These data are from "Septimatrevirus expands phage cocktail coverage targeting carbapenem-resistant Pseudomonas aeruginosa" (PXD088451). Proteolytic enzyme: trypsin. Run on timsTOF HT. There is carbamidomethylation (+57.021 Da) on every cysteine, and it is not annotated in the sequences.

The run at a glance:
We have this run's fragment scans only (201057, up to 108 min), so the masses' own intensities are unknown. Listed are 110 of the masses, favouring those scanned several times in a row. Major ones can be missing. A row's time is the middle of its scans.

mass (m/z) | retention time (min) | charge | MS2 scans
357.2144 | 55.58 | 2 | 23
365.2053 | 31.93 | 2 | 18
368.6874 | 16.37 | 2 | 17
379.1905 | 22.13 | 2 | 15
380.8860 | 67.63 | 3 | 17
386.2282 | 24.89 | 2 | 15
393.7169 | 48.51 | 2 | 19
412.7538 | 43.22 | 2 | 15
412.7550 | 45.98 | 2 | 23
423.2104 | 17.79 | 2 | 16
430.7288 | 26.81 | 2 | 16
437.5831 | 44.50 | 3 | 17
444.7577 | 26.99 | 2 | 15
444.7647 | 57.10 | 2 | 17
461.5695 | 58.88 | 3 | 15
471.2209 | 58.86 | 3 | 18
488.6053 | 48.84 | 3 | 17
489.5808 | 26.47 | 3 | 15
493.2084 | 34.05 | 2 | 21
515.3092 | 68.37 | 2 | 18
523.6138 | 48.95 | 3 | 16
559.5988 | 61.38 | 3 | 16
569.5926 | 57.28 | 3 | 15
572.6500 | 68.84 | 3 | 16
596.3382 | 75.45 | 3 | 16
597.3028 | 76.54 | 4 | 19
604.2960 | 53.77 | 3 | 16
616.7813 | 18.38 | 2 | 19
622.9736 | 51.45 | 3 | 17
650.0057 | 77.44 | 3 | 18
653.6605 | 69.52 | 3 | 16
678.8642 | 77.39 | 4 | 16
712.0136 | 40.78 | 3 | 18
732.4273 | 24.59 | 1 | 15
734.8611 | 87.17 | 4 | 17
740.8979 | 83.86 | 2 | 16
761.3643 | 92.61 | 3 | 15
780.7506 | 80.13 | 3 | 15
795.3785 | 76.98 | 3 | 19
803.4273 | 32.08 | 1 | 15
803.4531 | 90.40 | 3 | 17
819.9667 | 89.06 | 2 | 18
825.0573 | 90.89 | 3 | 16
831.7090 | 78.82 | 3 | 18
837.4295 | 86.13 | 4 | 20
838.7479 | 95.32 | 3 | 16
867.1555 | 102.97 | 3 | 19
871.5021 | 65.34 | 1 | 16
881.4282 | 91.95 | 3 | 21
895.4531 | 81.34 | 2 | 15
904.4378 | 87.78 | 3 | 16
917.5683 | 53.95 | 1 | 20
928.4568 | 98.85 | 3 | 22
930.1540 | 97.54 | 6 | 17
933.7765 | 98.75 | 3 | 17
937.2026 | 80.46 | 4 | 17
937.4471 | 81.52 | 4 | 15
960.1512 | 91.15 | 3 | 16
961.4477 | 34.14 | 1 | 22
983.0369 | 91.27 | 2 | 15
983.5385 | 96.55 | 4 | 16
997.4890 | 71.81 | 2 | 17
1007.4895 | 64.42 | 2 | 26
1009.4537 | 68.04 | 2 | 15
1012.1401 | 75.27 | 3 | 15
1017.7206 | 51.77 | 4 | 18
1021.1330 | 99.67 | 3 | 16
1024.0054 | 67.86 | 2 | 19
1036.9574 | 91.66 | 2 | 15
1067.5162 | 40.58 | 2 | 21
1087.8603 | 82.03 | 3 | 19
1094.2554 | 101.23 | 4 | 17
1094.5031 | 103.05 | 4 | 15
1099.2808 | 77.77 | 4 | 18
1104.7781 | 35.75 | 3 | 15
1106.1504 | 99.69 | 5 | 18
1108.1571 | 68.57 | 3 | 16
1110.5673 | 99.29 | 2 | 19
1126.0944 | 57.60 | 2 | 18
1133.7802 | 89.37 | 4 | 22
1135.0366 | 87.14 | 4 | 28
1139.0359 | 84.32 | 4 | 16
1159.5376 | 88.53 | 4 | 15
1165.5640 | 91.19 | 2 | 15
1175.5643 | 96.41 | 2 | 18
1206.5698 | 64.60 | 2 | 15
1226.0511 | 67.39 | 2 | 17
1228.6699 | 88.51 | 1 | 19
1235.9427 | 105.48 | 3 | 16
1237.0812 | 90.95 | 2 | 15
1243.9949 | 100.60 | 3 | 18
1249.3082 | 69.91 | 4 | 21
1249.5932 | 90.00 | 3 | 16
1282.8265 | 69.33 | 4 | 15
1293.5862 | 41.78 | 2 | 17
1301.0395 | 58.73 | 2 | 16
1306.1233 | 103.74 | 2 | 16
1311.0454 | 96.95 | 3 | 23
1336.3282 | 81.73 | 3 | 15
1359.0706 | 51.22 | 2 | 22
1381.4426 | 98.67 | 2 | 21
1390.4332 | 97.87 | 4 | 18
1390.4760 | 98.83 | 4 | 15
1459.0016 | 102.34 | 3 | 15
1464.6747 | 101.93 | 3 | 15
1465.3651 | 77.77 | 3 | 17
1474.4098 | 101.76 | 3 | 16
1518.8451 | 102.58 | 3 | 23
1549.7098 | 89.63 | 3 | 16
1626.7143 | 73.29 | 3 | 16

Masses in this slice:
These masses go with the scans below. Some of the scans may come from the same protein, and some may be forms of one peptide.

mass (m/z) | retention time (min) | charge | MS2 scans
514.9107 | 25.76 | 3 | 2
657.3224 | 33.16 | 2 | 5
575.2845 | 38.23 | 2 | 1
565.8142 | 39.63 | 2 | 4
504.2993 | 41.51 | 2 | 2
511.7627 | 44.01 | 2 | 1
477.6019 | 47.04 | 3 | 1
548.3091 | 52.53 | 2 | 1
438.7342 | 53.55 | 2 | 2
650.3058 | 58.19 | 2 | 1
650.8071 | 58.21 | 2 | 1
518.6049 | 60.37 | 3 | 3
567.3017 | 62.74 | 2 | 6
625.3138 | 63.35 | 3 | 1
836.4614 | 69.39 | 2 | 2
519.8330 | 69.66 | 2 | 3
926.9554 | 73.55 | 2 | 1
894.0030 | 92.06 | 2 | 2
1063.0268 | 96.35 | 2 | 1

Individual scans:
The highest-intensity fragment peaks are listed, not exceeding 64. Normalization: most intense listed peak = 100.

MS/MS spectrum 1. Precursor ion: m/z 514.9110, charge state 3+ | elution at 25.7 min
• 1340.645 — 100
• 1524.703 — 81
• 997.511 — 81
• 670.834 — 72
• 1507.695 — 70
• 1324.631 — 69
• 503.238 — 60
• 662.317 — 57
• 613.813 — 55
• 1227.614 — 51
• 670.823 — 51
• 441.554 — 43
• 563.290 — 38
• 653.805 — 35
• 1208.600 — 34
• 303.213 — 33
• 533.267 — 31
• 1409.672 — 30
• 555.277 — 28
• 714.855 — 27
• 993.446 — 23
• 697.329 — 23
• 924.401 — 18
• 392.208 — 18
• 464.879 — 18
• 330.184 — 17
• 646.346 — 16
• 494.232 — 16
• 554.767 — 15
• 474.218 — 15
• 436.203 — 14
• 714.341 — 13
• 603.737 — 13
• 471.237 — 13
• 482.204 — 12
Call: DSNTQVDHIDDKR (almost certain, 99%)
Matched peaks:
• 1340.645 — 100 y11
• 1524.703 — 81 ?
• 997.511 — 81 y8
• 670.834 — 72 y11²⁺
• 1507.695 — 70 ?
• 1324.631 — 69 ?
• 503.238 — 60 ?
• 662.317 — 57 y11-NH3²⁺
• 613.813 — 55 y10²⁺
• 1227.614 — 51 ?
• 670.823 — 51 ?
• 441.554 — 43 ?
• 563.290 — 38 y9²⁺
• 653.805 — 35 ?
• 1208.600 — 34 y10-H2O
• 303.213 — 33 y2
• 533.267 — 31 y4
• 1409.672 — 30 y12-H2O
• 555.277 — 28 ?
• 714.855 — 27 ?
• 993.446 — 23 b9-NH3
• 697.329 — 23 ?
• 924.401 — 18 ?
• 392.208 — 18 y6²⁺
• 464.879 — 18 ?
• 330.184 — 17 ?
• 646.346 — 16 y5
• 494.232 — 16 ?
• 554.767 — 15 y9-NH3²⁺
• 474.218 — 15 ?
• 436.203 — 14 ?
• 714.341 — 13 y12²⁺
• 603.737 — 13 ?
• 471.237 — 13 ?
• 482.204 — 12 ?

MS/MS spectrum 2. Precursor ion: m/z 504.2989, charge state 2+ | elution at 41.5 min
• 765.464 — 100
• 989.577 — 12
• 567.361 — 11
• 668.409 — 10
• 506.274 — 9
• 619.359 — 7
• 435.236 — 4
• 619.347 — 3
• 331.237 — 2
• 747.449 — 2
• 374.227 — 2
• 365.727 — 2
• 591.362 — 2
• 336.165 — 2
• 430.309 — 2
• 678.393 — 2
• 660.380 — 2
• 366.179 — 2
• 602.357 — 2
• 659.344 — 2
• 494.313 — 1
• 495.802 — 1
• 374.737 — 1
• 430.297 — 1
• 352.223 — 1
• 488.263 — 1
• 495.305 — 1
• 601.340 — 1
Call: EIPTHVAIK (almost certain, 99%)
Matched peaks:
• 765.464 — 100 y7
• 989.577 — 12 ?
• 567.361 — 11 y5
• 668.409 — 10 y6
• 506.274 — 9 int PTHVA
• 619.359 — 7 int PTHVAI
• 435.236 — 4 int PTHV
• 619.347 — 3 ?
• 331.237 — 2 y3
• 747.449 — 2 y7-H2O
• 374.227 — 2 y7-H2O²⁺
• 365.727 — 2 ?
• 591.362 — 2 ?
• 336.165 — 2 int PTH
• 430.309 — 2 ?
• 678.393 — 2 ?
• 660.380 — 2 ?
• 366.179 — 2 ?
• 602.357 — 2 ?
• 659.344 — 2 b6-H2O
• 494.313 — 1 ?
• 495.802 — 1 ?
• 374.737 — 1 ?
• 430.297 — 1 y4
• 352.223 — 1 ?
• 488.263 — 1 ?
• 495.305 — 1 ?
• 601.340 — 1 ?

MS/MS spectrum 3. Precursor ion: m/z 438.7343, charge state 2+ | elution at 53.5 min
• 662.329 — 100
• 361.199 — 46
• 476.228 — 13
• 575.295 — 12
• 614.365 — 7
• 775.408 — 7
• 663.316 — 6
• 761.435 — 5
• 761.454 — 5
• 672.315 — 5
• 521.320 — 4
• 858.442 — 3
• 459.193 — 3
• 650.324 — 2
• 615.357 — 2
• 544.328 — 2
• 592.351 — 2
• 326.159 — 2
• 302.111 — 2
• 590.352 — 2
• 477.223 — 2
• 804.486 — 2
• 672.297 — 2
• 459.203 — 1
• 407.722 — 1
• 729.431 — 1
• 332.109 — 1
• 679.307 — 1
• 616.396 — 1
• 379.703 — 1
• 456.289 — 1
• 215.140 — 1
Call: TLSVDWR (almost certain, 99%)
Matched peaks:
• 662.329 — 100 y5
• 361.199 — 46 y2
• 476.228 — 13 y3
• 575.295 — 12 y4
• 614.365 — 7 ?
• 775.408 — 7 y6
• 663.316 — 6 ?
• 761.435 — 5 ?
• 761.454 — 5 ?
• 672.315 — 5 ?
• 521.320 — 4 ?
• 858.442 — 3 ?
• 459.193 — 3 ?
• 650.324 — 2 ?
• 615.357 — 2 ?
• 544.328 — 2 ?
• 592.351 — 2 ?
• 326.159 — 2 ?
• 302.111 — 2 ?
• 590.352 — 2 ?
• 477.223 — 2 ?
• 804.486 — 2 ?
• 672.297 — 2 ?
• 459.203 — 1 y3-NH3
• 407.722 — 1 ?
• 729.431 — 1 ?
• 332.109 — 1 ?
• 679.307 — 1 ?
• 616.396 — 1 ?
• 379.703 — 1 ?
• 456.289 — 1 ?
• 215.140 — 1 b2

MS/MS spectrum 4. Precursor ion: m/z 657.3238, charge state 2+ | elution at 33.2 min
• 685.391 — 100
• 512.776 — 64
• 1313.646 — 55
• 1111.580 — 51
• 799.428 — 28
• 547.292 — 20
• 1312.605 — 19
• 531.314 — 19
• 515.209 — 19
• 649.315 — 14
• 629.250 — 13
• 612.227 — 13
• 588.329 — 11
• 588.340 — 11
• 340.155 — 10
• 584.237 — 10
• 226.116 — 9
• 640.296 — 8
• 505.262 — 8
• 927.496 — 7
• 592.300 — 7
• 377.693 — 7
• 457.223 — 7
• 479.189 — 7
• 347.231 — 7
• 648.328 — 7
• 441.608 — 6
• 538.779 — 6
Call: SDSPQNPGPSSLK (almost certain, 99%)
Matched peaks:
• 685.391 — 100 y7
• 512.776 — 64 y10²⁺
• 1313.646 — 55 ?
• 1111.580 — 51 y11
• 799.428 — 28 y8
• 547.292 — 20 y11-H2O²⁺
• 1312.605 — 19 ?
• 531.314 — 19 y5
• 515.209 — 19 b5
• 649.315 — 14 ?
• 629.250 — 13 b6
• 612.227 — 13 b6-NH3
• 588.329 — 11 ?
• 588.340 — 11 y6
• 340.155 — 10 ?
• 584.237 — 10 ?
• 226.116 — 9 ?
• 640.296 — 8 ?
• 505.262 — 8 ?
• 927.496 — 7 y9
• 592.300 — 7 ?
• 377.693 — 7 ?
• 457.223 — 7 ?
• 479.189 — 7 ?
• 347.231 — 7 y3
• 648.328 — 7 ?
• 441.608 — 6 ?
• 538.779 — 6 ?

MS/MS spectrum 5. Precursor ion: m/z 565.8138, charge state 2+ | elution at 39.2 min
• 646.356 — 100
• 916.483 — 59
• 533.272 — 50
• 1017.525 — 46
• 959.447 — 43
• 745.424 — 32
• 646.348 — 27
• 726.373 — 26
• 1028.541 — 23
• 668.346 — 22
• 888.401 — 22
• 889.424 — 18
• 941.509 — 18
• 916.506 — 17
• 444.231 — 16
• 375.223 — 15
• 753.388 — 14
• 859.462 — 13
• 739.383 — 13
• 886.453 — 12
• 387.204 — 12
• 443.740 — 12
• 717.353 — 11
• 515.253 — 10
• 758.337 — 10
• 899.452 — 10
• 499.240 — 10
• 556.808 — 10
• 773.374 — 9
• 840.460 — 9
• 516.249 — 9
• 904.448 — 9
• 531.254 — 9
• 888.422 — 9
Call: ITGNVIEQTR (almost certain, 99%)
Matched peaks:
• 646.356 — 100 ?
• 916.483 — 59 y8
• 533.272 — 50 y4
• 1017.525 — 46 y9
• 959.447 — 43 ?
• 745.424 — 32 y6
• 646.348 — 27 y5
• 726.373 — 26 ?
• 1028.541 — 23 ?
• 668.346 — 22 ?
• 888.401 — 22 ?
• 889.424 — 18 ?
• 941.509 — 18 ?
• 916.506 — 17 ?
• 444.231 — 16 ?
• 375.223 — 15 ?
• 753.388 — 14 ?
• 859.462 — 13 y7
• 739.383 — 13 ?
• 886.453 — 12 ?
• 387.204 — 12 y3-NH3
• 443.740 — 12 ?
• 717.353 — 11 ?
• 515.253 — 10 y4-H2O
• 758.337 — 10 ?
• 899.452 — 10 y8-NH3
• 499.240 — 10 ?
• 556.808 — 10 precursor-H2O²⁺
• 773.374 — 9 ?
• 840.460 — 9 ?
• 516.249 — 9 y4-NH3
• 904.448 — 9 ?
• 531.254 — 9 ?
• 888.422 — 9 ?

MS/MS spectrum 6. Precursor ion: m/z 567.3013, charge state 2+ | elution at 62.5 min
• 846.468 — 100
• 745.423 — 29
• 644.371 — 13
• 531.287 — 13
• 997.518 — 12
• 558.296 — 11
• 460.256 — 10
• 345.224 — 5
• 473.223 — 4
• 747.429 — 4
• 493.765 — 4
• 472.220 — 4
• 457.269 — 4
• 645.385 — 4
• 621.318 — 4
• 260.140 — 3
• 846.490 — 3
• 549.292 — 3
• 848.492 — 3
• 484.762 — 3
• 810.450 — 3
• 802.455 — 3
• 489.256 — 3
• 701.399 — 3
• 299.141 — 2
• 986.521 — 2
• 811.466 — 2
Call: TWTTLADAVR (almost certain, 99%)
Matched peaks:
• 846.468 — 100 y8
• 745.423 — 29 y7
• 644.371 — 13 y6
• 531.287 — 13 y5
• 997.518 — 12 ?
• 558.296 — 11 precursor-H2O²⁺
• 460.256 — 10 y4
• 345.224 — 5 y3
• 473.223 — 4 ?
• 747.429 — 4 ?
• 493.765 — 4 ?
• 472.220 — 4 b4-H2O
• 457.269 — 4 ?
• 645.385 — 4 ?
• 621.318 — 4 ?
• 260.140 — 3 a2
• 846.490 — 3 ?
• 549.292 — 3 ?
• 848.492 — 3 ?
• 484.762 — 3 ?
• 810.450 — 3 ?
• 802.455 — 3 ?
• 489.256 — 3 ?
• 701.399 — 3 ?
• 299.141 — 2 ?
• 986.521 — 2 ?
• 811.466 — 2 ?

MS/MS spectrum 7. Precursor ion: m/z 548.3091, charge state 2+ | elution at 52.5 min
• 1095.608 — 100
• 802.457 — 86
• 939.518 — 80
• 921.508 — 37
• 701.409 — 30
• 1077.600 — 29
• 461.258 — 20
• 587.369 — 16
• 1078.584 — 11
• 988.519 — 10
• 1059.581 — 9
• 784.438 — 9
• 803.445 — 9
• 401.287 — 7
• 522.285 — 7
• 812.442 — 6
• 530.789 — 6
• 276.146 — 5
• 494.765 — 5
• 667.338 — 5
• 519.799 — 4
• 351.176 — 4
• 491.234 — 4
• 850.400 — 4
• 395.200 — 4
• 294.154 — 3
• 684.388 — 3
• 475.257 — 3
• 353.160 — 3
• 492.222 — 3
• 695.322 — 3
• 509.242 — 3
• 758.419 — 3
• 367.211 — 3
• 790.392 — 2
Call: GVHTNWILR (almost certain, 99%)
Matched peaks:
• 1095.608 — 100 precursor
• 802.457 — 86 y6
• 939.518 — 80 y7
• 921.508 — 37 b8
• 701.409 — 30 y5
• 1077.600 — 29 ?
• 461.258 — 20 b8²⁺
• 587.369 — 16 y4
• 1078.584 — 11 ?
• 988.519 — 10 ?
• 1059.581 — 9 ?
• 784.438 — 9 y6-H2O
• 803.445 — 9 ?
• 401.287 — 7 y3
• 522.285 — 7 ?
• 812.442 — 6 ?
• 530.789 — 6 ?
• 276.146 — 5 b3-H2O
• 494.765 — 5 ?
• 667.338 — 5 ?
• 519.799 — 4 y8²⁺
• 351.176 — 4 ?
• 491.234 — 4 b5-H2O
• 850.400 — 4 ?
• 395.200 — 4 b4
• 294.154 — 3 b3
• 684.388 — 3 y5-NH3
• 475.257 — 3 ?
• 353.160 — 3 ?
• 492.222 — 3 b5-NH3
• 695.322 — 3 b6
• 509.242 — 3 b5
• 758.419 — 3 ?
• 367.211 — 3 a4
• 790.392 — 2 b7-H2O

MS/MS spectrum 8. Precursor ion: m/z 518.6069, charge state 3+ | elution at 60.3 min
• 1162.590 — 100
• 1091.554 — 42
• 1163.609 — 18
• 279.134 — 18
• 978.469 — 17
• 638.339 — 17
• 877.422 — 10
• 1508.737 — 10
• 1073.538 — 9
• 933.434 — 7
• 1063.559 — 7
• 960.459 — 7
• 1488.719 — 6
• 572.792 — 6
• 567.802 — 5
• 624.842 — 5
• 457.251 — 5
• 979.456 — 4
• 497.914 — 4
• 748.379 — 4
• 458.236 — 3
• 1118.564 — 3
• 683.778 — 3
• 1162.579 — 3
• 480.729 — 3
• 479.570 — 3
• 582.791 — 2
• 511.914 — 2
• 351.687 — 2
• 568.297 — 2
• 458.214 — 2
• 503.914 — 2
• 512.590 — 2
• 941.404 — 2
Call: LDRPEHETLALPY (almost certain, 99%)
Matched peaks:
• 1162.590 — 100 b10
• 1091.554 — 42 b9
• 1163.609 — 18 ?
• 279.134 — 18 y2
• 978.469 — 17 b8
• 638.339 — 17 b11²⁺
• 877.422 — 10 b7
• 1508.737 — 10 ?
• 1073.538 — 9 b9-H2O
• 933.434 — 7 ?
• 1063.559 — 7 a9
• 960.459 — 7 b8-H2O
• 1488.719 — 6 ?
• 572.792 — 6 b10-H2O²⁺
• 567.802 — 5 ?
• 624.842 — 5 ?
• 457.251 — 5 ?
• 979.456 — 4 ?
• 497.914 — 4 ?
• 748.379 — 4 b6
• 458.236 — 3 ?
• 1118.564 — 3 ?
• 683.778 — 3 ?
• 1162.579 — 3 ?
• 480.729 — 3 b8-H2O²⁺
• 479.570 — 3 ?
• 582.791 — 2 ?
• 511.914 — 2 ?
• 351.687 — 2 ?
• 568.297 — 2 ?
• 458.214 — 2 ?
• 503.914 — 2 ?
• 512.590 — 2 ?
• 941.404 — 2 ?

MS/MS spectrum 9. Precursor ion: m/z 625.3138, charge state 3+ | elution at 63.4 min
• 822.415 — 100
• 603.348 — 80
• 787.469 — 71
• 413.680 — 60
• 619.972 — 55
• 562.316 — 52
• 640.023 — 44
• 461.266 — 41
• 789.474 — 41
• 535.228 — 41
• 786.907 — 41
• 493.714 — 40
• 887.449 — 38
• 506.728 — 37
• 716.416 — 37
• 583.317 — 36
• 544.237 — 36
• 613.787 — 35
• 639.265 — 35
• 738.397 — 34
Call: TEAMQHQFNALAASLNK (highly likely, 90%)
Matched peaks:
• 822.415 — 100 y15²⁺
• 603.348 — 80 y6
• 787.469 — 71 y8
• 413.680 — 60 b7²⁺
• 619.972 — 55 ?
• 562.316 — 52 ?
• 640.023 — 44 ?
• 461.266 — 41 y4
• 789.474 — 41 ?
• 535.228 — 41 b9-H2O²⁺
• 786.907 — 41 y14²⁺
• 493.714 — 40 ?
• 887.449 — 38 ?
• 506.728 — 37 ?
• 716.416 — 37 y7
• 583.317 — 36 ?
• 544.237 — 36 b9²⁺
• 613.787 — 35 ?
• 639.265 — 35 ?
• 738.397 — 34 ?

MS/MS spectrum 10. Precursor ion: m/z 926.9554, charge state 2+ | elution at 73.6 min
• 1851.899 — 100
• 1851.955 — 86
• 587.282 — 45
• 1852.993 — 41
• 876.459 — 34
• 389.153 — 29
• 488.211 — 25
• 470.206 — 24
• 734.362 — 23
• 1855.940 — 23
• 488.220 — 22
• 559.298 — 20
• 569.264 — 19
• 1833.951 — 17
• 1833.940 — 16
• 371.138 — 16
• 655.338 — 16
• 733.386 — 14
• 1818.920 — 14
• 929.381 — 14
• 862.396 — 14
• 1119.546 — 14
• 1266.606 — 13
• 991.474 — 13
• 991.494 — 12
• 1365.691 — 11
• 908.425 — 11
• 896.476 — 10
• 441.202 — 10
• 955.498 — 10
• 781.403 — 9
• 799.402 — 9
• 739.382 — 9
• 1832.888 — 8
Call: EMQVVFQDPYGSLSPR (highly likely, 90%)
Matched peaks:
• 1851.899 — 100 ?
• 1851.955 — 86 ?
• 587.282 — 45 b5
• 1852.993 — 41 ?
• 876.459 — 34 y8
• 389.153 — 29 b3
• 488.211 — 25 ?
• 470.206 — 24 b4-H2O
• 734.362 — 23 b6
• 1855.940 — 23 ?
• 488.220 — 22 b4
• 559.298 — 20 ?
• 569.264 — 19 ?
• 1833.951 — 17 ?
• 1833.940 — 16 ?
• 371.138 — 16 b3-H2O
• 655.338 — 16 ?
• 733.386 — 14 ?
• 1818.920 — 14 ?
• 929.381 — 14 ?
• 862.396 — 14 b7
• 1119.546 — 14 y10
• 1266.606 — 13 y11
• 991.474 — 13 ?
• 991.494 — 12 y9
• 1365.691 — 11 y12
• 908.425 — 11 ?
• 896.476 — 10 ?
• 441.202 — 10 ?
• 955.498 — 10 ?
• 781.403 — 9 ?
• 799.402 — 9 ?
• 739.382 — 9 ?
• 1832.888 — 8 ?

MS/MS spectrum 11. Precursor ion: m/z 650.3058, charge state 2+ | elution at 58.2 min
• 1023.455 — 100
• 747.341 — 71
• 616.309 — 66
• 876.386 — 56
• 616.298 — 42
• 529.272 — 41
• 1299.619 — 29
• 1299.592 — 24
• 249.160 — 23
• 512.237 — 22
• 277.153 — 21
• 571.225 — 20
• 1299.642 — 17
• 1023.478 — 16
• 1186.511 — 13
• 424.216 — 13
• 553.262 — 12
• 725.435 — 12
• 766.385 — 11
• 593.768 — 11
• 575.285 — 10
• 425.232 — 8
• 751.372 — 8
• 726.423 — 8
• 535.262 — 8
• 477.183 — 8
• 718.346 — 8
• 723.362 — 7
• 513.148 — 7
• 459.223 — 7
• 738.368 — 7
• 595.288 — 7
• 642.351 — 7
Call: IYFEMSPEQR (almost certain, 99%)
Matched peaks:
• 1023.455 — 100 y8
• 747.341 — 71 y6
• 616.309 — 66 y5
• 876.386 — 56 y7
• 616.298 — 42 ?
• 529.272 — 41 y4
• 1299.619 — 29 ?
• 1299.592 — 24 ?
• 249.160 — 23 a2
• 512.237 — 22 y8²⁺
• 277.153 — 21 b2
• 571.225 — 20 int YFEM
• 1299.642 — 17 ?
• 1023.478 — 16 ?
• 1186.511 — 13 y9
• 424.216 — 13 b3
• 553.262 — 12 b4
• 725.435 — 12 ?
• 766.385 — 11 ?
• 593.768 — 11 y9²⁺
• 575.285 — 10 ?
• 425.232 — 8 ?
• 751.372 — 8 ?
• 726.423 — 8 ?
• 535.262 — 8 b4-H2O
• 477.183 — 8 ?
• 718.346 — 8 ?
• 723.362 — 7 ?
• 513.148 — 7 ?
• 459.223 — 7 ?
• 738.368 — 7 ?
• 595.288 — 7 ?
• 642.351 — 7 ?

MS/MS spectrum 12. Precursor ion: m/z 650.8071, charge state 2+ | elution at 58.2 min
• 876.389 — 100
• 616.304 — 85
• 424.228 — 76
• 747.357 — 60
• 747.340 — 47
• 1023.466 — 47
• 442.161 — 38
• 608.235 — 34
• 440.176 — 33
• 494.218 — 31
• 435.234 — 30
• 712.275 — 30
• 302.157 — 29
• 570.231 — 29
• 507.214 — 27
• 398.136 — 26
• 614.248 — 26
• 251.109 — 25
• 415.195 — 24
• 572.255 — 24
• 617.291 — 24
Call: IYFEMSPEQR with an M+1 precursor (highly likely, 90%)
Matched peaks:
• 876.389 — 100 y7
• 616.304 — 85 y5
• 424.228 — 76 b3
• 747.357 — 60 ?
• 747.340 — 47 y6
• 1023.466 — 47 y8
• 442.161 — 38 ?
• 608.235 — 34 ?
• 440.176 — 33 ?
• 494.218 — 31 ?
• 435.234 — 30 ?
• 712.275 — 30 ?
• 302.157 — 29 ?
• 570.231 — 29 ?
• 507.214 — 27 ?
• 398.136 — 26 ?
• 614.248 — 26 ?
• 251.109 — 25 ?
• 415.195 — 24 y3-NH3
• 572.255 — 24 ?
• 617.291 — 24 ?

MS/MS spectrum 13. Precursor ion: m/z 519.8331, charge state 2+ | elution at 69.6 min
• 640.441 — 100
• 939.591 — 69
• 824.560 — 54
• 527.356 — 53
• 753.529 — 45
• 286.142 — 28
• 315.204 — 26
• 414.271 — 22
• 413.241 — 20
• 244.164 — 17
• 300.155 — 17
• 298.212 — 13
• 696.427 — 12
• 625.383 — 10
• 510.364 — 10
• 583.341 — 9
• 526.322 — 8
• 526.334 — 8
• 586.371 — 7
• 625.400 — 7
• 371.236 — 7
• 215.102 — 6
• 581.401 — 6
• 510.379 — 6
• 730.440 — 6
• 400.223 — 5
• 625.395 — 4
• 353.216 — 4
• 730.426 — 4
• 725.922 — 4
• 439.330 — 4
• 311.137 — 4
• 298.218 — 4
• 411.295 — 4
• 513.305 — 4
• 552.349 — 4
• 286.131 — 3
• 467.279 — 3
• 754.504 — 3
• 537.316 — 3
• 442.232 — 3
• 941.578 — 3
Call: VDALLIVAPK (almost certain, 99%)
Matched peaks:
• 640.441 — 100 y6
• 939.591 — 69 y9
• 824.560 — 54 y8
• 527.356 — 53 y5
• 753.529 — 45 y7
• 286.142 — 28 b3
• 315.204 — 26 y3
• 414.271 — 22 y4
• 413.241 — 20 int DALL
• 244.164 — 17 y2
• 300.155 — 17 int DAL
• 298.212 — 13 int ALL
• 696.427 — 12 ?
• 625.383 — 10 ?
• 510.364 — 10 ?
• 583.341 — 9 ?
• 526.322 — 8 ?
• 526.334 — 8 ?
• 586.371 — 7 ?
• 625.400 — 7 ?
• 371.236 — 7 ?
• 215.102 — 6 b2
• 581.401 — 6 ?
• 510.379 — 6 ?
• 730.440 — 6 ?
• 400.223 — 5 ?
• 625.395 — 4 b6
• 353.216 — 4 ?
• 730.426 — 4 ?
• 725.922 — 4 ?
• 439.330 — 4 int LLIV
• 311.137 — 4 ?
• 298.218 — 4 ?
• 411.295 — 4 int ALLI
• 513.305 — 4 ?
• 552.349 — 4 ?
• 286.131 — 3 ?
• 467.279 — 3 ?
• 754.504 — 3 ?
• 537.316 — 3 ?
• 442.232 — 3 ?
• 941.578 — 3 ?

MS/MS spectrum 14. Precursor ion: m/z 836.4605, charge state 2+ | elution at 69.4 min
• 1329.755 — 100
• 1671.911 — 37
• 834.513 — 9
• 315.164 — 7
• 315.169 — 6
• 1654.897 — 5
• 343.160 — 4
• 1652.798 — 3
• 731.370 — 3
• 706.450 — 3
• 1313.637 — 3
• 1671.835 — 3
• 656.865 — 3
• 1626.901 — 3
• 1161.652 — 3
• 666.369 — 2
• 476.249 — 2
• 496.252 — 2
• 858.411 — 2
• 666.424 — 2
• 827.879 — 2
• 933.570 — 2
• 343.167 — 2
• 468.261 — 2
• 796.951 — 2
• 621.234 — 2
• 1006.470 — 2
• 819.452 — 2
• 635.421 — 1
Call: GEGVPANNVQAYIVLK (highly likely, 90%)
Matched peaks:
• 1329.755 — 100 y12
• 1671.911 — 37 precursor
• 834.513 — 9 y7
• 315.164 — 7 a4
• 315.169 — 6 ?
• 1654.897 — 5 ?
• 343.160 — 4 b4
• 1652.798 — 3 ?
• 731.370 — 3 ?
• 706.450 — 3 y6
• 1313.637 — 3 b13
• 1671.835 — 3 ?
• 656.865 — 3 y12-NH3²⁺
• 1626.901 — 3 ?
• 1161.652 — 3 y10
• 666.369 — 2 ?
• 476.249 — 2 int QAYI
• 496.252 — 2 int PANNV
• 858.411 — 2 ?
• 666.424 — 2 ?
• 827.879 — 2 ?
• 933.570 — 2 y8
• 343.167 — 2 ?
• 468.261 — 2 ?
• 796.951 — 2 ?
• 621.234 — 2 ?
• 1006.470 — 2 ?
• 819.452 — 2 ?
• 635.421 — 1 y5

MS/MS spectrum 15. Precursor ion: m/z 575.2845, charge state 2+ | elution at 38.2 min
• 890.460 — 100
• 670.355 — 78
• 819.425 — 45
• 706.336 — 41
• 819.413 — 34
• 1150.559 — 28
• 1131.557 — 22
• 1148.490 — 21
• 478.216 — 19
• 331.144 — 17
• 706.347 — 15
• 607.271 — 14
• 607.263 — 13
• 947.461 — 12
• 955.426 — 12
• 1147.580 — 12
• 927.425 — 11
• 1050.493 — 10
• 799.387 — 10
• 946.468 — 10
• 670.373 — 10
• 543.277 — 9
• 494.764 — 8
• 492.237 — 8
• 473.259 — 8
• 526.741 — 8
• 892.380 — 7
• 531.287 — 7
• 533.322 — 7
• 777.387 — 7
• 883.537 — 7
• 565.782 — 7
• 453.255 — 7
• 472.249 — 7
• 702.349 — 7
Call: VCAIVDESTR (almost certain, 99%)
Matched peaks:
• 890.460 — 100 y8
• 670.355 — 78 ?
• 819.425 — 45 y7
• 706.336 — 41 y6
• 819.413 — 34 ?
• 1150.559 — 28 ?
• 1131.557 — 22 ?
• 1148.490 — 21 ?
• 478.216 — 19 ?
• 331.144 — 17 b3
• 706.347 — 15 ?
• 607.271 — 14 y5
• 607.263 — 13 ?
• 947.461 — 12 ?
• 955.426 — 12 ?
• 1147.580 — 12 ?
• 927.425 — 11 ?
• 1050.493 — 10 y9
• 799.387 — 10 ?
• 946.468 — 10 ?
• 670.373 — 10 ?
• 543.277 — 9 ?
• 494.764 — 8 ?
• 492.237 — 8 y4
• 473.259 — 8 ?
• 526.741 — 8 ?
• 892.380 — 7 ?
• 531.287 — 7 ?
• 533.322 — 7 ?
• 777.387 — 7 ?
• 883.537 — 7 ?
• 565.782 — 7 ?
• 453.255 — 7 ?
• 472.249 — 7 ?
• 702.349 — 7 ?

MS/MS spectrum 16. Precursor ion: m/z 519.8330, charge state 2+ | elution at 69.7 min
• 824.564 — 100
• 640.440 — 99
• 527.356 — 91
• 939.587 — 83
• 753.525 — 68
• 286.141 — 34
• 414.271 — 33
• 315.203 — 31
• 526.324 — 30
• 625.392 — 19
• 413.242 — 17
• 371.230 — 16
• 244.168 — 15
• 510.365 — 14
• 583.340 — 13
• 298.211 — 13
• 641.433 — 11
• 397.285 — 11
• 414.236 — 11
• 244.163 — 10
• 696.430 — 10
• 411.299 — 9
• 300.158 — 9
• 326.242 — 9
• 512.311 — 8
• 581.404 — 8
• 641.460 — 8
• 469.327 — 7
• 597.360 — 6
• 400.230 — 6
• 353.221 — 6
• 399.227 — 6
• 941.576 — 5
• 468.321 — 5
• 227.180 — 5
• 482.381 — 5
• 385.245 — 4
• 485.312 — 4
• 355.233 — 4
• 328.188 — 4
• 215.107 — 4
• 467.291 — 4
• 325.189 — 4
Same precursor as scan 13 and at about the same time. Shared peaks include scan 13's y2, y3, y4, y5, y6, y7, y8 and y9.
Call: VDALLIVAPK (almost certain, 99%)
Matched peaks:
• 824.564 — 100 y8
• 640.440 — 99 y6
• 527.356 — 91 y5
• 939.587 — 83 y9
• 753.525 — 68 y7
• 286.141 — 34 b3
• 414.271 — 33 y4
• 315.203 — 31 y3
• 526.324 — 30 ?
• 625.392 — 19 b6
• 413.242 — 17 int DALL
• 371.230 — 16 a4
• 244.168 — 15 ?
• 510.365 — 14 ?
• 583.340 — 13 ?
• 298.211 — 13 int ALL
• 641.433 — 11 ?
• 397.285 — 11 ?
• 414.236 — 11 ?
• 244.163 — 10 y2
• 696.430 — 10 ?
• 411.299 — 9 int ALLI
• 300.158 — 9 int DAL
• 326.242 — 9 int LIV
• 512.311 — 8 b5
• 581.404 — 8 ?
• 641.460 — 8 ?
• 469.327 — 7 ?
• 597.360 — 6 ?
• 400.230 — 6 ?
• 353.221 — 6 ?
• 399.227 — 6 b4
• 941.576 — 5 ?
• 468.321 — 5 ?
• 227.180 — 5 ?
• 482.381 — 5 ?
• 385.245 — 4 ?
• 485.312 — 4 ?
• 355.233 — 4 ?
• 328.188 — 4 ?
• 215.107 — 4 b2
• 467.291 — 4 ?
• 325.189 — 4 ?

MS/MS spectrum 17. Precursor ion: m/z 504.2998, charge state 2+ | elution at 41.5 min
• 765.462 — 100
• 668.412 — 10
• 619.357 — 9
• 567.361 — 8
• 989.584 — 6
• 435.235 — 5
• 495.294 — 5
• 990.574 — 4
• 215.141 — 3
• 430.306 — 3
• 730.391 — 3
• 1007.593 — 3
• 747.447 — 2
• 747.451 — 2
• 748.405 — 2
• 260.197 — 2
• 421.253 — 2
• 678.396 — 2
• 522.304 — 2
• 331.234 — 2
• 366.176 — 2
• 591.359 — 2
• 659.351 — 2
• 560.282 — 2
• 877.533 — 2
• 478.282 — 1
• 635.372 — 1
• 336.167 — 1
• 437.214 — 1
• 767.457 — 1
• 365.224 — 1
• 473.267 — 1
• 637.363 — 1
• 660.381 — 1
The same precursor as scan 2 and at about the same time. Shared peaks include scan 2's y3, y4, y5, y6 and y7.
Call: EIPTHVAIK (almost certain, 99%)
Matched peaks:
• 765.462 — 100 y7
• 668.412 — 10 y6
• 619.357 — 9 int PTHVAI
• 567.361 — 8 y5
• 989.584 — 6 ?
• 435.235 — 5 int PTHV
• 495.294 — 5 precursor-H2O²⁺
• 990.574 — 4 ?
• 215.141 — 3 a2
• 430.306 — 3 y4
• 730.391 — 3 b7-H2O
• 1007.593 — 3 precursor
• 747.447 — 2 ?
• 747.451 — 2 y7-H2O
• 748.405 — 2 b7
• 260.197 — 2 y2
• 421.253 — 2 int HVAI
• 678.396 — 2 ?
• 522.304 — 2 ?
• 331.234 — 2 y3
• 366.176 — 2 ?
• 591.359 — 2 ?
• 659.351 — 2 b6-H2O
• 560.282 — 2 b5-H2O
• 877.533 — 2 ?
• 478.282 — 1 ?
• 635.372 — 1 ?
• 336.167 — 1 int PTH
• 437.214 — 1 ?
• 767.457 — 1 ?
• 365.224 — 1 ?
• 473.267 — 1 ?
• 637.363 — 1 ?
• 660.381 — 1 ?

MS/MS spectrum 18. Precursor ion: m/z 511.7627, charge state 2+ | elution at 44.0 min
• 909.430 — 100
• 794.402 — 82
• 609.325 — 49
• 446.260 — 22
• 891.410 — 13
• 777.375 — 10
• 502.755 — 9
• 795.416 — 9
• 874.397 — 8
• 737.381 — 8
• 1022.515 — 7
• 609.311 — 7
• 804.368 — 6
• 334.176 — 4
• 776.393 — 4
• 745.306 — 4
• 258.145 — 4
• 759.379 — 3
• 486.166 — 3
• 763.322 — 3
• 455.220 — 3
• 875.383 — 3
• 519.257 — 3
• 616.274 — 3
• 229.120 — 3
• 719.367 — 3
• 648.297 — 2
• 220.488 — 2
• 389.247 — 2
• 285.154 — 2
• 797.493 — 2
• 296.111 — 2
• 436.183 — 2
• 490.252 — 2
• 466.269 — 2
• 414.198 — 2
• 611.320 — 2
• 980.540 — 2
Call: LDGQYGLEK (almost certain, 99%)
Matched peaks:
• 909.430 — 100 y8
• 794.402 — 82 y7
• 609.325 — 49 y5
• 446.260 — 22 y4
• 891.410 — 13 y8-H2O
• 777.375 — 10 y7-NH3
• 502.755 — 9 precursor-H2O²⁺
• 795.416 — 9 ?
• 874.397 — 8 ?
• 737.381 — 8 y6
• 1022.515 — 7 precursor
• 609.311 — 7 ?
• 804.368 — 6 ?
• 334.176 — 4 int YGL
• 776.393 — 4 y7-H2O
• 745.306 — 4 ?
• 258.145 — 4 a3
• 759.379 — 3 ?
• 486.166 — 3 ?
• 763.322 — 3 ?
• 455.220 — 3 y8²⁺
• 875.383 — 3 ?
• 519.257 — 3 ?
• 616.274 — 3 b6-H2O
• 229.120 — 3 b2
• 719.367 — 3 y6-H2O
• 648.297 — 2 ?
• 220.488 — 2 ?
• 389.247 — 2 ?
• 285.154 — 2 ?
• 797.493 — 2 ?
• 296.111 — 2 ?
• 436.183 — 2 ?
• 490.252 — 2 ?
• 466.269 — 2 ?
• 414.198 — 2 b4
• 611.320 — 2 ?
• 980.540 — 2 ?

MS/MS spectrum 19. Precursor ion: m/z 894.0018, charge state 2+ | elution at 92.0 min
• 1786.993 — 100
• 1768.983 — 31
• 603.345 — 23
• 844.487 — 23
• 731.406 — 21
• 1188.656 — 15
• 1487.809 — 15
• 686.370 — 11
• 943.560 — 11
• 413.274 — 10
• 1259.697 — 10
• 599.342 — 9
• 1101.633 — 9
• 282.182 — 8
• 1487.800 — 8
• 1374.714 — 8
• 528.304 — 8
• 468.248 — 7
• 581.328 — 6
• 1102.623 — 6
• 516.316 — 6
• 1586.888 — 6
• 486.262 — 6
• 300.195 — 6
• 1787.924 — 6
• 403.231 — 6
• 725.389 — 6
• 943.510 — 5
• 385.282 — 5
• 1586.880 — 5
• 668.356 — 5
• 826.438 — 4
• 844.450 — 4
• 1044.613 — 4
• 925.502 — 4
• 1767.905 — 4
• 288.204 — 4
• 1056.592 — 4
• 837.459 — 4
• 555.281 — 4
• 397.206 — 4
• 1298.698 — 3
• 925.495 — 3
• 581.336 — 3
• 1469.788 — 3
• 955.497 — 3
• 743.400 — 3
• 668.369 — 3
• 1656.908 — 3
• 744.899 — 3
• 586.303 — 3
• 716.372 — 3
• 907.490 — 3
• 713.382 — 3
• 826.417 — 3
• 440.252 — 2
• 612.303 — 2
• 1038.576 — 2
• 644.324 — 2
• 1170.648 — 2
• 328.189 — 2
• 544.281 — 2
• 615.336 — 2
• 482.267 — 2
Call: LSVIDASGTVLQSLDLR (almost certain, 99%)
Matched peaks:
• 1786.993 — 100 precursor
• 1768.983 — 31 ?
• 603.345 — 23 y5
• 844.487 — 23 y7
• 731.406 — 21 y6
• 1188.656 — 15 y11
• 1487.809 — 15 y14
• 686.370 — 11 b7
• 943.560 — 11 y8
• 413.274 — 10 b4
• 1259.697 — 10 y12
• 599.342 — 9 b6
• 1101.633 — 9 y10
• 282.182 — 8 b3-H2O
• 1487.800 — 8 ?
• 1374.714 — 8 y13
• 528.304 — 8 b5
• 468.248 — 7 ?
• 581.328 — 6 b6-H2O
• 1102.623 — 6 ?
• 516.316 — 6 y4
• 1586.888 — 6 ?
• 486.262 — 6 ?
• 300.195 — 6 b3
• 1787.924 — 6 ?
• 403.231 — 6 y3
• 725.389 — 6 b8-H2O
• 943.510 — 5 b10
• 385.282 — 5 a4
• 1586.880 — 5 y15
• 668.356 — 5 b7-H2O
• 826.438 — 4 b9-H2O
• 844.450 — 4 b9
• 1044.613 — 4 y9
• 925.502 — 4 b10-H2O
• 1767.905 — 4 ?
• 288.204 — 4 y2
• 1056.592 — 4 b11
• 837.459 — 4 y16²⁺
• 555.281 — 4 ?
• 397.206 — 4 ?
• 1298.698 — 3 ?
• 925.495 — 3 ?
• 581.336 — 3 ?
• 1469.788 — 3 y14-H2O
• 955.497 — 3 ?
• 743.400 — 3 b8
• 668.369 — 3 ?
• 1656.908 — 3 y16-NH3
• 744.899 — 3 ?
• 586.303 — 3 ?
• 716.372 — 3 ?
• 907.490 — 3 ?
• 713.382 — 3 ?
• 826.417 — 3 ?
• 440.252 — 2 ?
• 612.303 — 2 ?
• 1038.576 — 2 b11-H2O
• 644.324 — 2 ?
• 1170.648 — 2 y11-H2O
• 328.189 — 2 int VID
• 544.281 — 2 ?
• 615.336 — 2 ?
• 482.267 — 2 ?

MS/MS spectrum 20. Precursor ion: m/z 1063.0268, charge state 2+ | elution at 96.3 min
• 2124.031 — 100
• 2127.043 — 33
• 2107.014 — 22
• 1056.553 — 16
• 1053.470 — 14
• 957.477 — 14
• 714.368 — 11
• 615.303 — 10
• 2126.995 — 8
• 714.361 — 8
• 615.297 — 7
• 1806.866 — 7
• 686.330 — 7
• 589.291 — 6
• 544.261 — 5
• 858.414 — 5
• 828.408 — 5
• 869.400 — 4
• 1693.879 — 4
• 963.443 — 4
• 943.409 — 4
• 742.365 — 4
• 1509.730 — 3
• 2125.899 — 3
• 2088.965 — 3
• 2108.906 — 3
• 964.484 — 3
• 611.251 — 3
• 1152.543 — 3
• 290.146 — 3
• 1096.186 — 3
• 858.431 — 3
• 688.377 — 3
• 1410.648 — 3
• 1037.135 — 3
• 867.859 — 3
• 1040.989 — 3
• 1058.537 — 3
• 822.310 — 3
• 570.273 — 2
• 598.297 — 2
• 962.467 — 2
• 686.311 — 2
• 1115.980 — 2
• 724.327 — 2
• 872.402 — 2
Call: no reliable match
Several fragments fit a peptide of similar m/z: SDVELAVNM(+15.99)FNSLVEAVDR (2+), giving y2 290.146, b5 544.261, y5 589.291, b6 615.297, b7 714.368, b8 828.408, y13 1509.730

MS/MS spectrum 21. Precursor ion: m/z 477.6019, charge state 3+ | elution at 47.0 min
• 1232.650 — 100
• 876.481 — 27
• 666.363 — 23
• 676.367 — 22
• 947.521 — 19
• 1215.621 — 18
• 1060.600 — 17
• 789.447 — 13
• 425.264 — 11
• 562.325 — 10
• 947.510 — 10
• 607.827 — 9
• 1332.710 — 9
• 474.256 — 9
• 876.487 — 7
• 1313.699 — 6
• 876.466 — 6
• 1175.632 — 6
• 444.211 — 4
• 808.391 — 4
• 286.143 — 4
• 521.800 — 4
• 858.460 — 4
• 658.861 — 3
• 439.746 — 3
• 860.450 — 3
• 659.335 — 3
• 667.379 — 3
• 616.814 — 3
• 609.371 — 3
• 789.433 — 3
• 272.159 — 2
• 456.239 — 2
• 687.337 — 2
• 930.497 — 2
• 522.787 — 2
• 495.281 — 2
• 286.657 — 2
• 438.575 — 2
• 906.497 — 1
Call: VVGDLASLNHHIR (almost certain, 99%)
Matched peaks:
• 1232.650 — 100 y11
• 876.481 — 27 y7
• 666.363 — 23 y12²⁺
• 676.367 — 22 y5
• 947.521 — 19 y8
• 1215.621 — 18 y11-NH3
• 1060.600 — 17 y9
• 789.447 — 13 y6
• 425.264 — 11 y3
• 562.325 — 10 y4
• 947.510 — 10 ?
• 607.827 — 9 y11-H2O²⁺
• 1332.710 — 9 ?
• 474.256 — 9 y8²⁺
• 876.487 — 7 ?
• 1313.699 — 6 y12-H2O
• 876.466 — 6 ?
• 1175.632 — 6 y10
• 444.211 — 4 ?
• 808.391 — 4 ?
• 286.143 — 4 int GDL
• 521.800 — 4 y9-H2O²⁺
• 858.460 — 4 y7-H2O
• 658.861 — 3 ?
• 439.746 — 3 ?
• 860.450 — 3 ?
• 659.335 — 3 y5-NH3
• 667.379 — 3 ?
• 616.814 — 3 ?
• 609.371 — 3 ?
• 789.433 — 3 ?
• 272.159 — 2 int LAS
• 456.239 — 2 ?
• 687.337 — 2 ?
• 930.497 — 2 y8-NH3
• 522.787 — 2 ?
• 495.281 — 2 ?
• 286.657 — 2 ?
• 438.575 — 2 ?
• 906.497 — 1 ?

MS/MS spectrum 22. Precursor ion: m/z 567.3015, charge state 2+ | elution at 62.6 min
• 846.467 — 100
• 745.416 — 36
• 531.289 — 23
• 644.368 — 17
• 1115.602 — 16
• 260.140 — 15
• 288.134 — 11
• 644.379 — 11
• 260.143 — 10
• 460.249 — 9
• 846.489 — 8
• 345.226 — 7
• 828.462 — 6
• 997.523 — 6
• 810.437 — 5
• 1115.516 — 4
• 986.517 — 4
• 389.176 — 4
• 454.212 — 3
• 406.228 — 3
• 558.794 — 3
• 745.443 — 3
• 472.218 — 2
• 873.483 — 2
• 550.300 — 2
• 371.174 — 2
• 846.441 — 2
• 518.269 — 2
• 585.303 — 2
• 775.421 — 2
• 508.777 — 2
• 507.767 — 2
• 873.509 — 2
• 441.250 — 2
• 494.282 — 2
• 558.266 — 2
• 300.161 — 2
The same precursor as scan 6 and at about the same time. Recurring here: that scan's y3, y4, y5, y6, y7 and y8.
Call: TWTTLADAVR (almost certain, 99%)
Matched peaks:
• 846.467 — 100 y8
• 745.416 — 36 y7
• 531.289 — 23 y5
• 644.368 — 17 y6
• 1115.602 — 16 ?
• 260.140 — 15 a2
• 288.134 — 11 b2
• 644.379 — 11 ?
• 260.143 — 10 ?
• 460.249 — 9 y4
• 846.489 — 8 ?
• 345.226 — 7 y3
• 828.462 — 6 y8-H2O
• 997.523 — 6 ?
• 810.437 — 5 ?
• 1115.516 — 4 ?
• 986.517 — 4 ?
• 389.176 — 4 b3
• 454.212 — 3 ?
• 406.228 — 3 ?
• 558.794 — 3 precursor-NH3²⁺
• 745.443 — 3 ?
• 472.218 — 2 b4-H2O
• 873.483 — 2 ?
• 550.300 — 2 ?
• 371.174 — 2 b3-H2O
• 846.441 — 2 ?
• 518.269 — 2 ?
• 585.303 — 2 b5-H2O
• 775.421 — 2 ?
• 508.777 — 2 ?
• 507.767 — 2 y9-H2O²⁺
• 873.509 — 2 ?
• 441.250 — 2 ?
• 494.282 — 2 ?
• 558.266 — 2 ?
• 300.161 — 2 ?

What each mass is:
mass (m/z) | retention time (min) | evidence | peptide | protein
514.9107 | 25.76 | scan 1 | DSNTQVDHIDDKR | -
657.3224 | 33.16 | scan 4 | SDSPQNPGPSSLK | -
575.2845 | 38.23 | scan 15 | VCAIVDESTR | DNA helicase (A0A6M4BCY3)
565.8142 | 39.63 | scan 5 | ITGNVIEQTR | -
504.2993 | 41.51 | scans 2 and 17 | EIPTHVAIK | DNA helicase (A0A6M4BCY3)
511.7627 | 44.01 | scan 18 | LDGQYGLEK | -
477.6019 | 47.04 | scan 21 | VVGDLASLNHHIR | -
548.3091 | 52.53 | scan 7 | GVHTNWILR | DNA helicase (A0A6M4BCY3)
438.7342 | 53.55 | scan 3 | TLSVDWR | DNA helicase (A0A6M4BCY3)
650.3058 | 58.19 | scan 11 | IYFEMSPEQR | DNA helicase (A0A6M4BCY3)
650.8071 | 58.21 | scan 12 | IYFEMSPEQR with an M+1 precursor | DNA helicase (A0A6M4BCY3)
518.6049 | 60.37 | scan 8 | LDRPEHETLALPY | -
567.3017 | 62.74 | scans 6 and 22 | TWTTLADAVR | DNA helicase (A0A6M4BCY3)
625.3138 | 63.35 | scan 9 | TEAMQHQFNALAASLNK | DNA helicase (A0A6M4BCY3)
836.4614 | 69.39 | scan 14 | GEGVPANNVQAYIVLK | -
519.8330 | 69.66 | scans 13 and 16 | VDALLIVAPK | DNA helicase (A0A6M4BCY3)
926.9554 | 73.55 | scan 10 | EMQVVFQDPYGSLSPR | -
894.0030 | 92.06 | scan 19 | LSVIDASGTVLQSLDLR | -
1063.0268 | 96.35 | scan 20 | unassigned | -

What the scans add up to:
- Scans 2, 3, 6, 7, 9, 11, 12, 13, 15, 16, 17 and 22: 8 peptides of DNA helicase (A0A6M4BCY3, Pseudomonas phage Epa15). These scans cover residues 13-29, 43-52, 59-93, 147-156 and 290-299 of its 519 residues.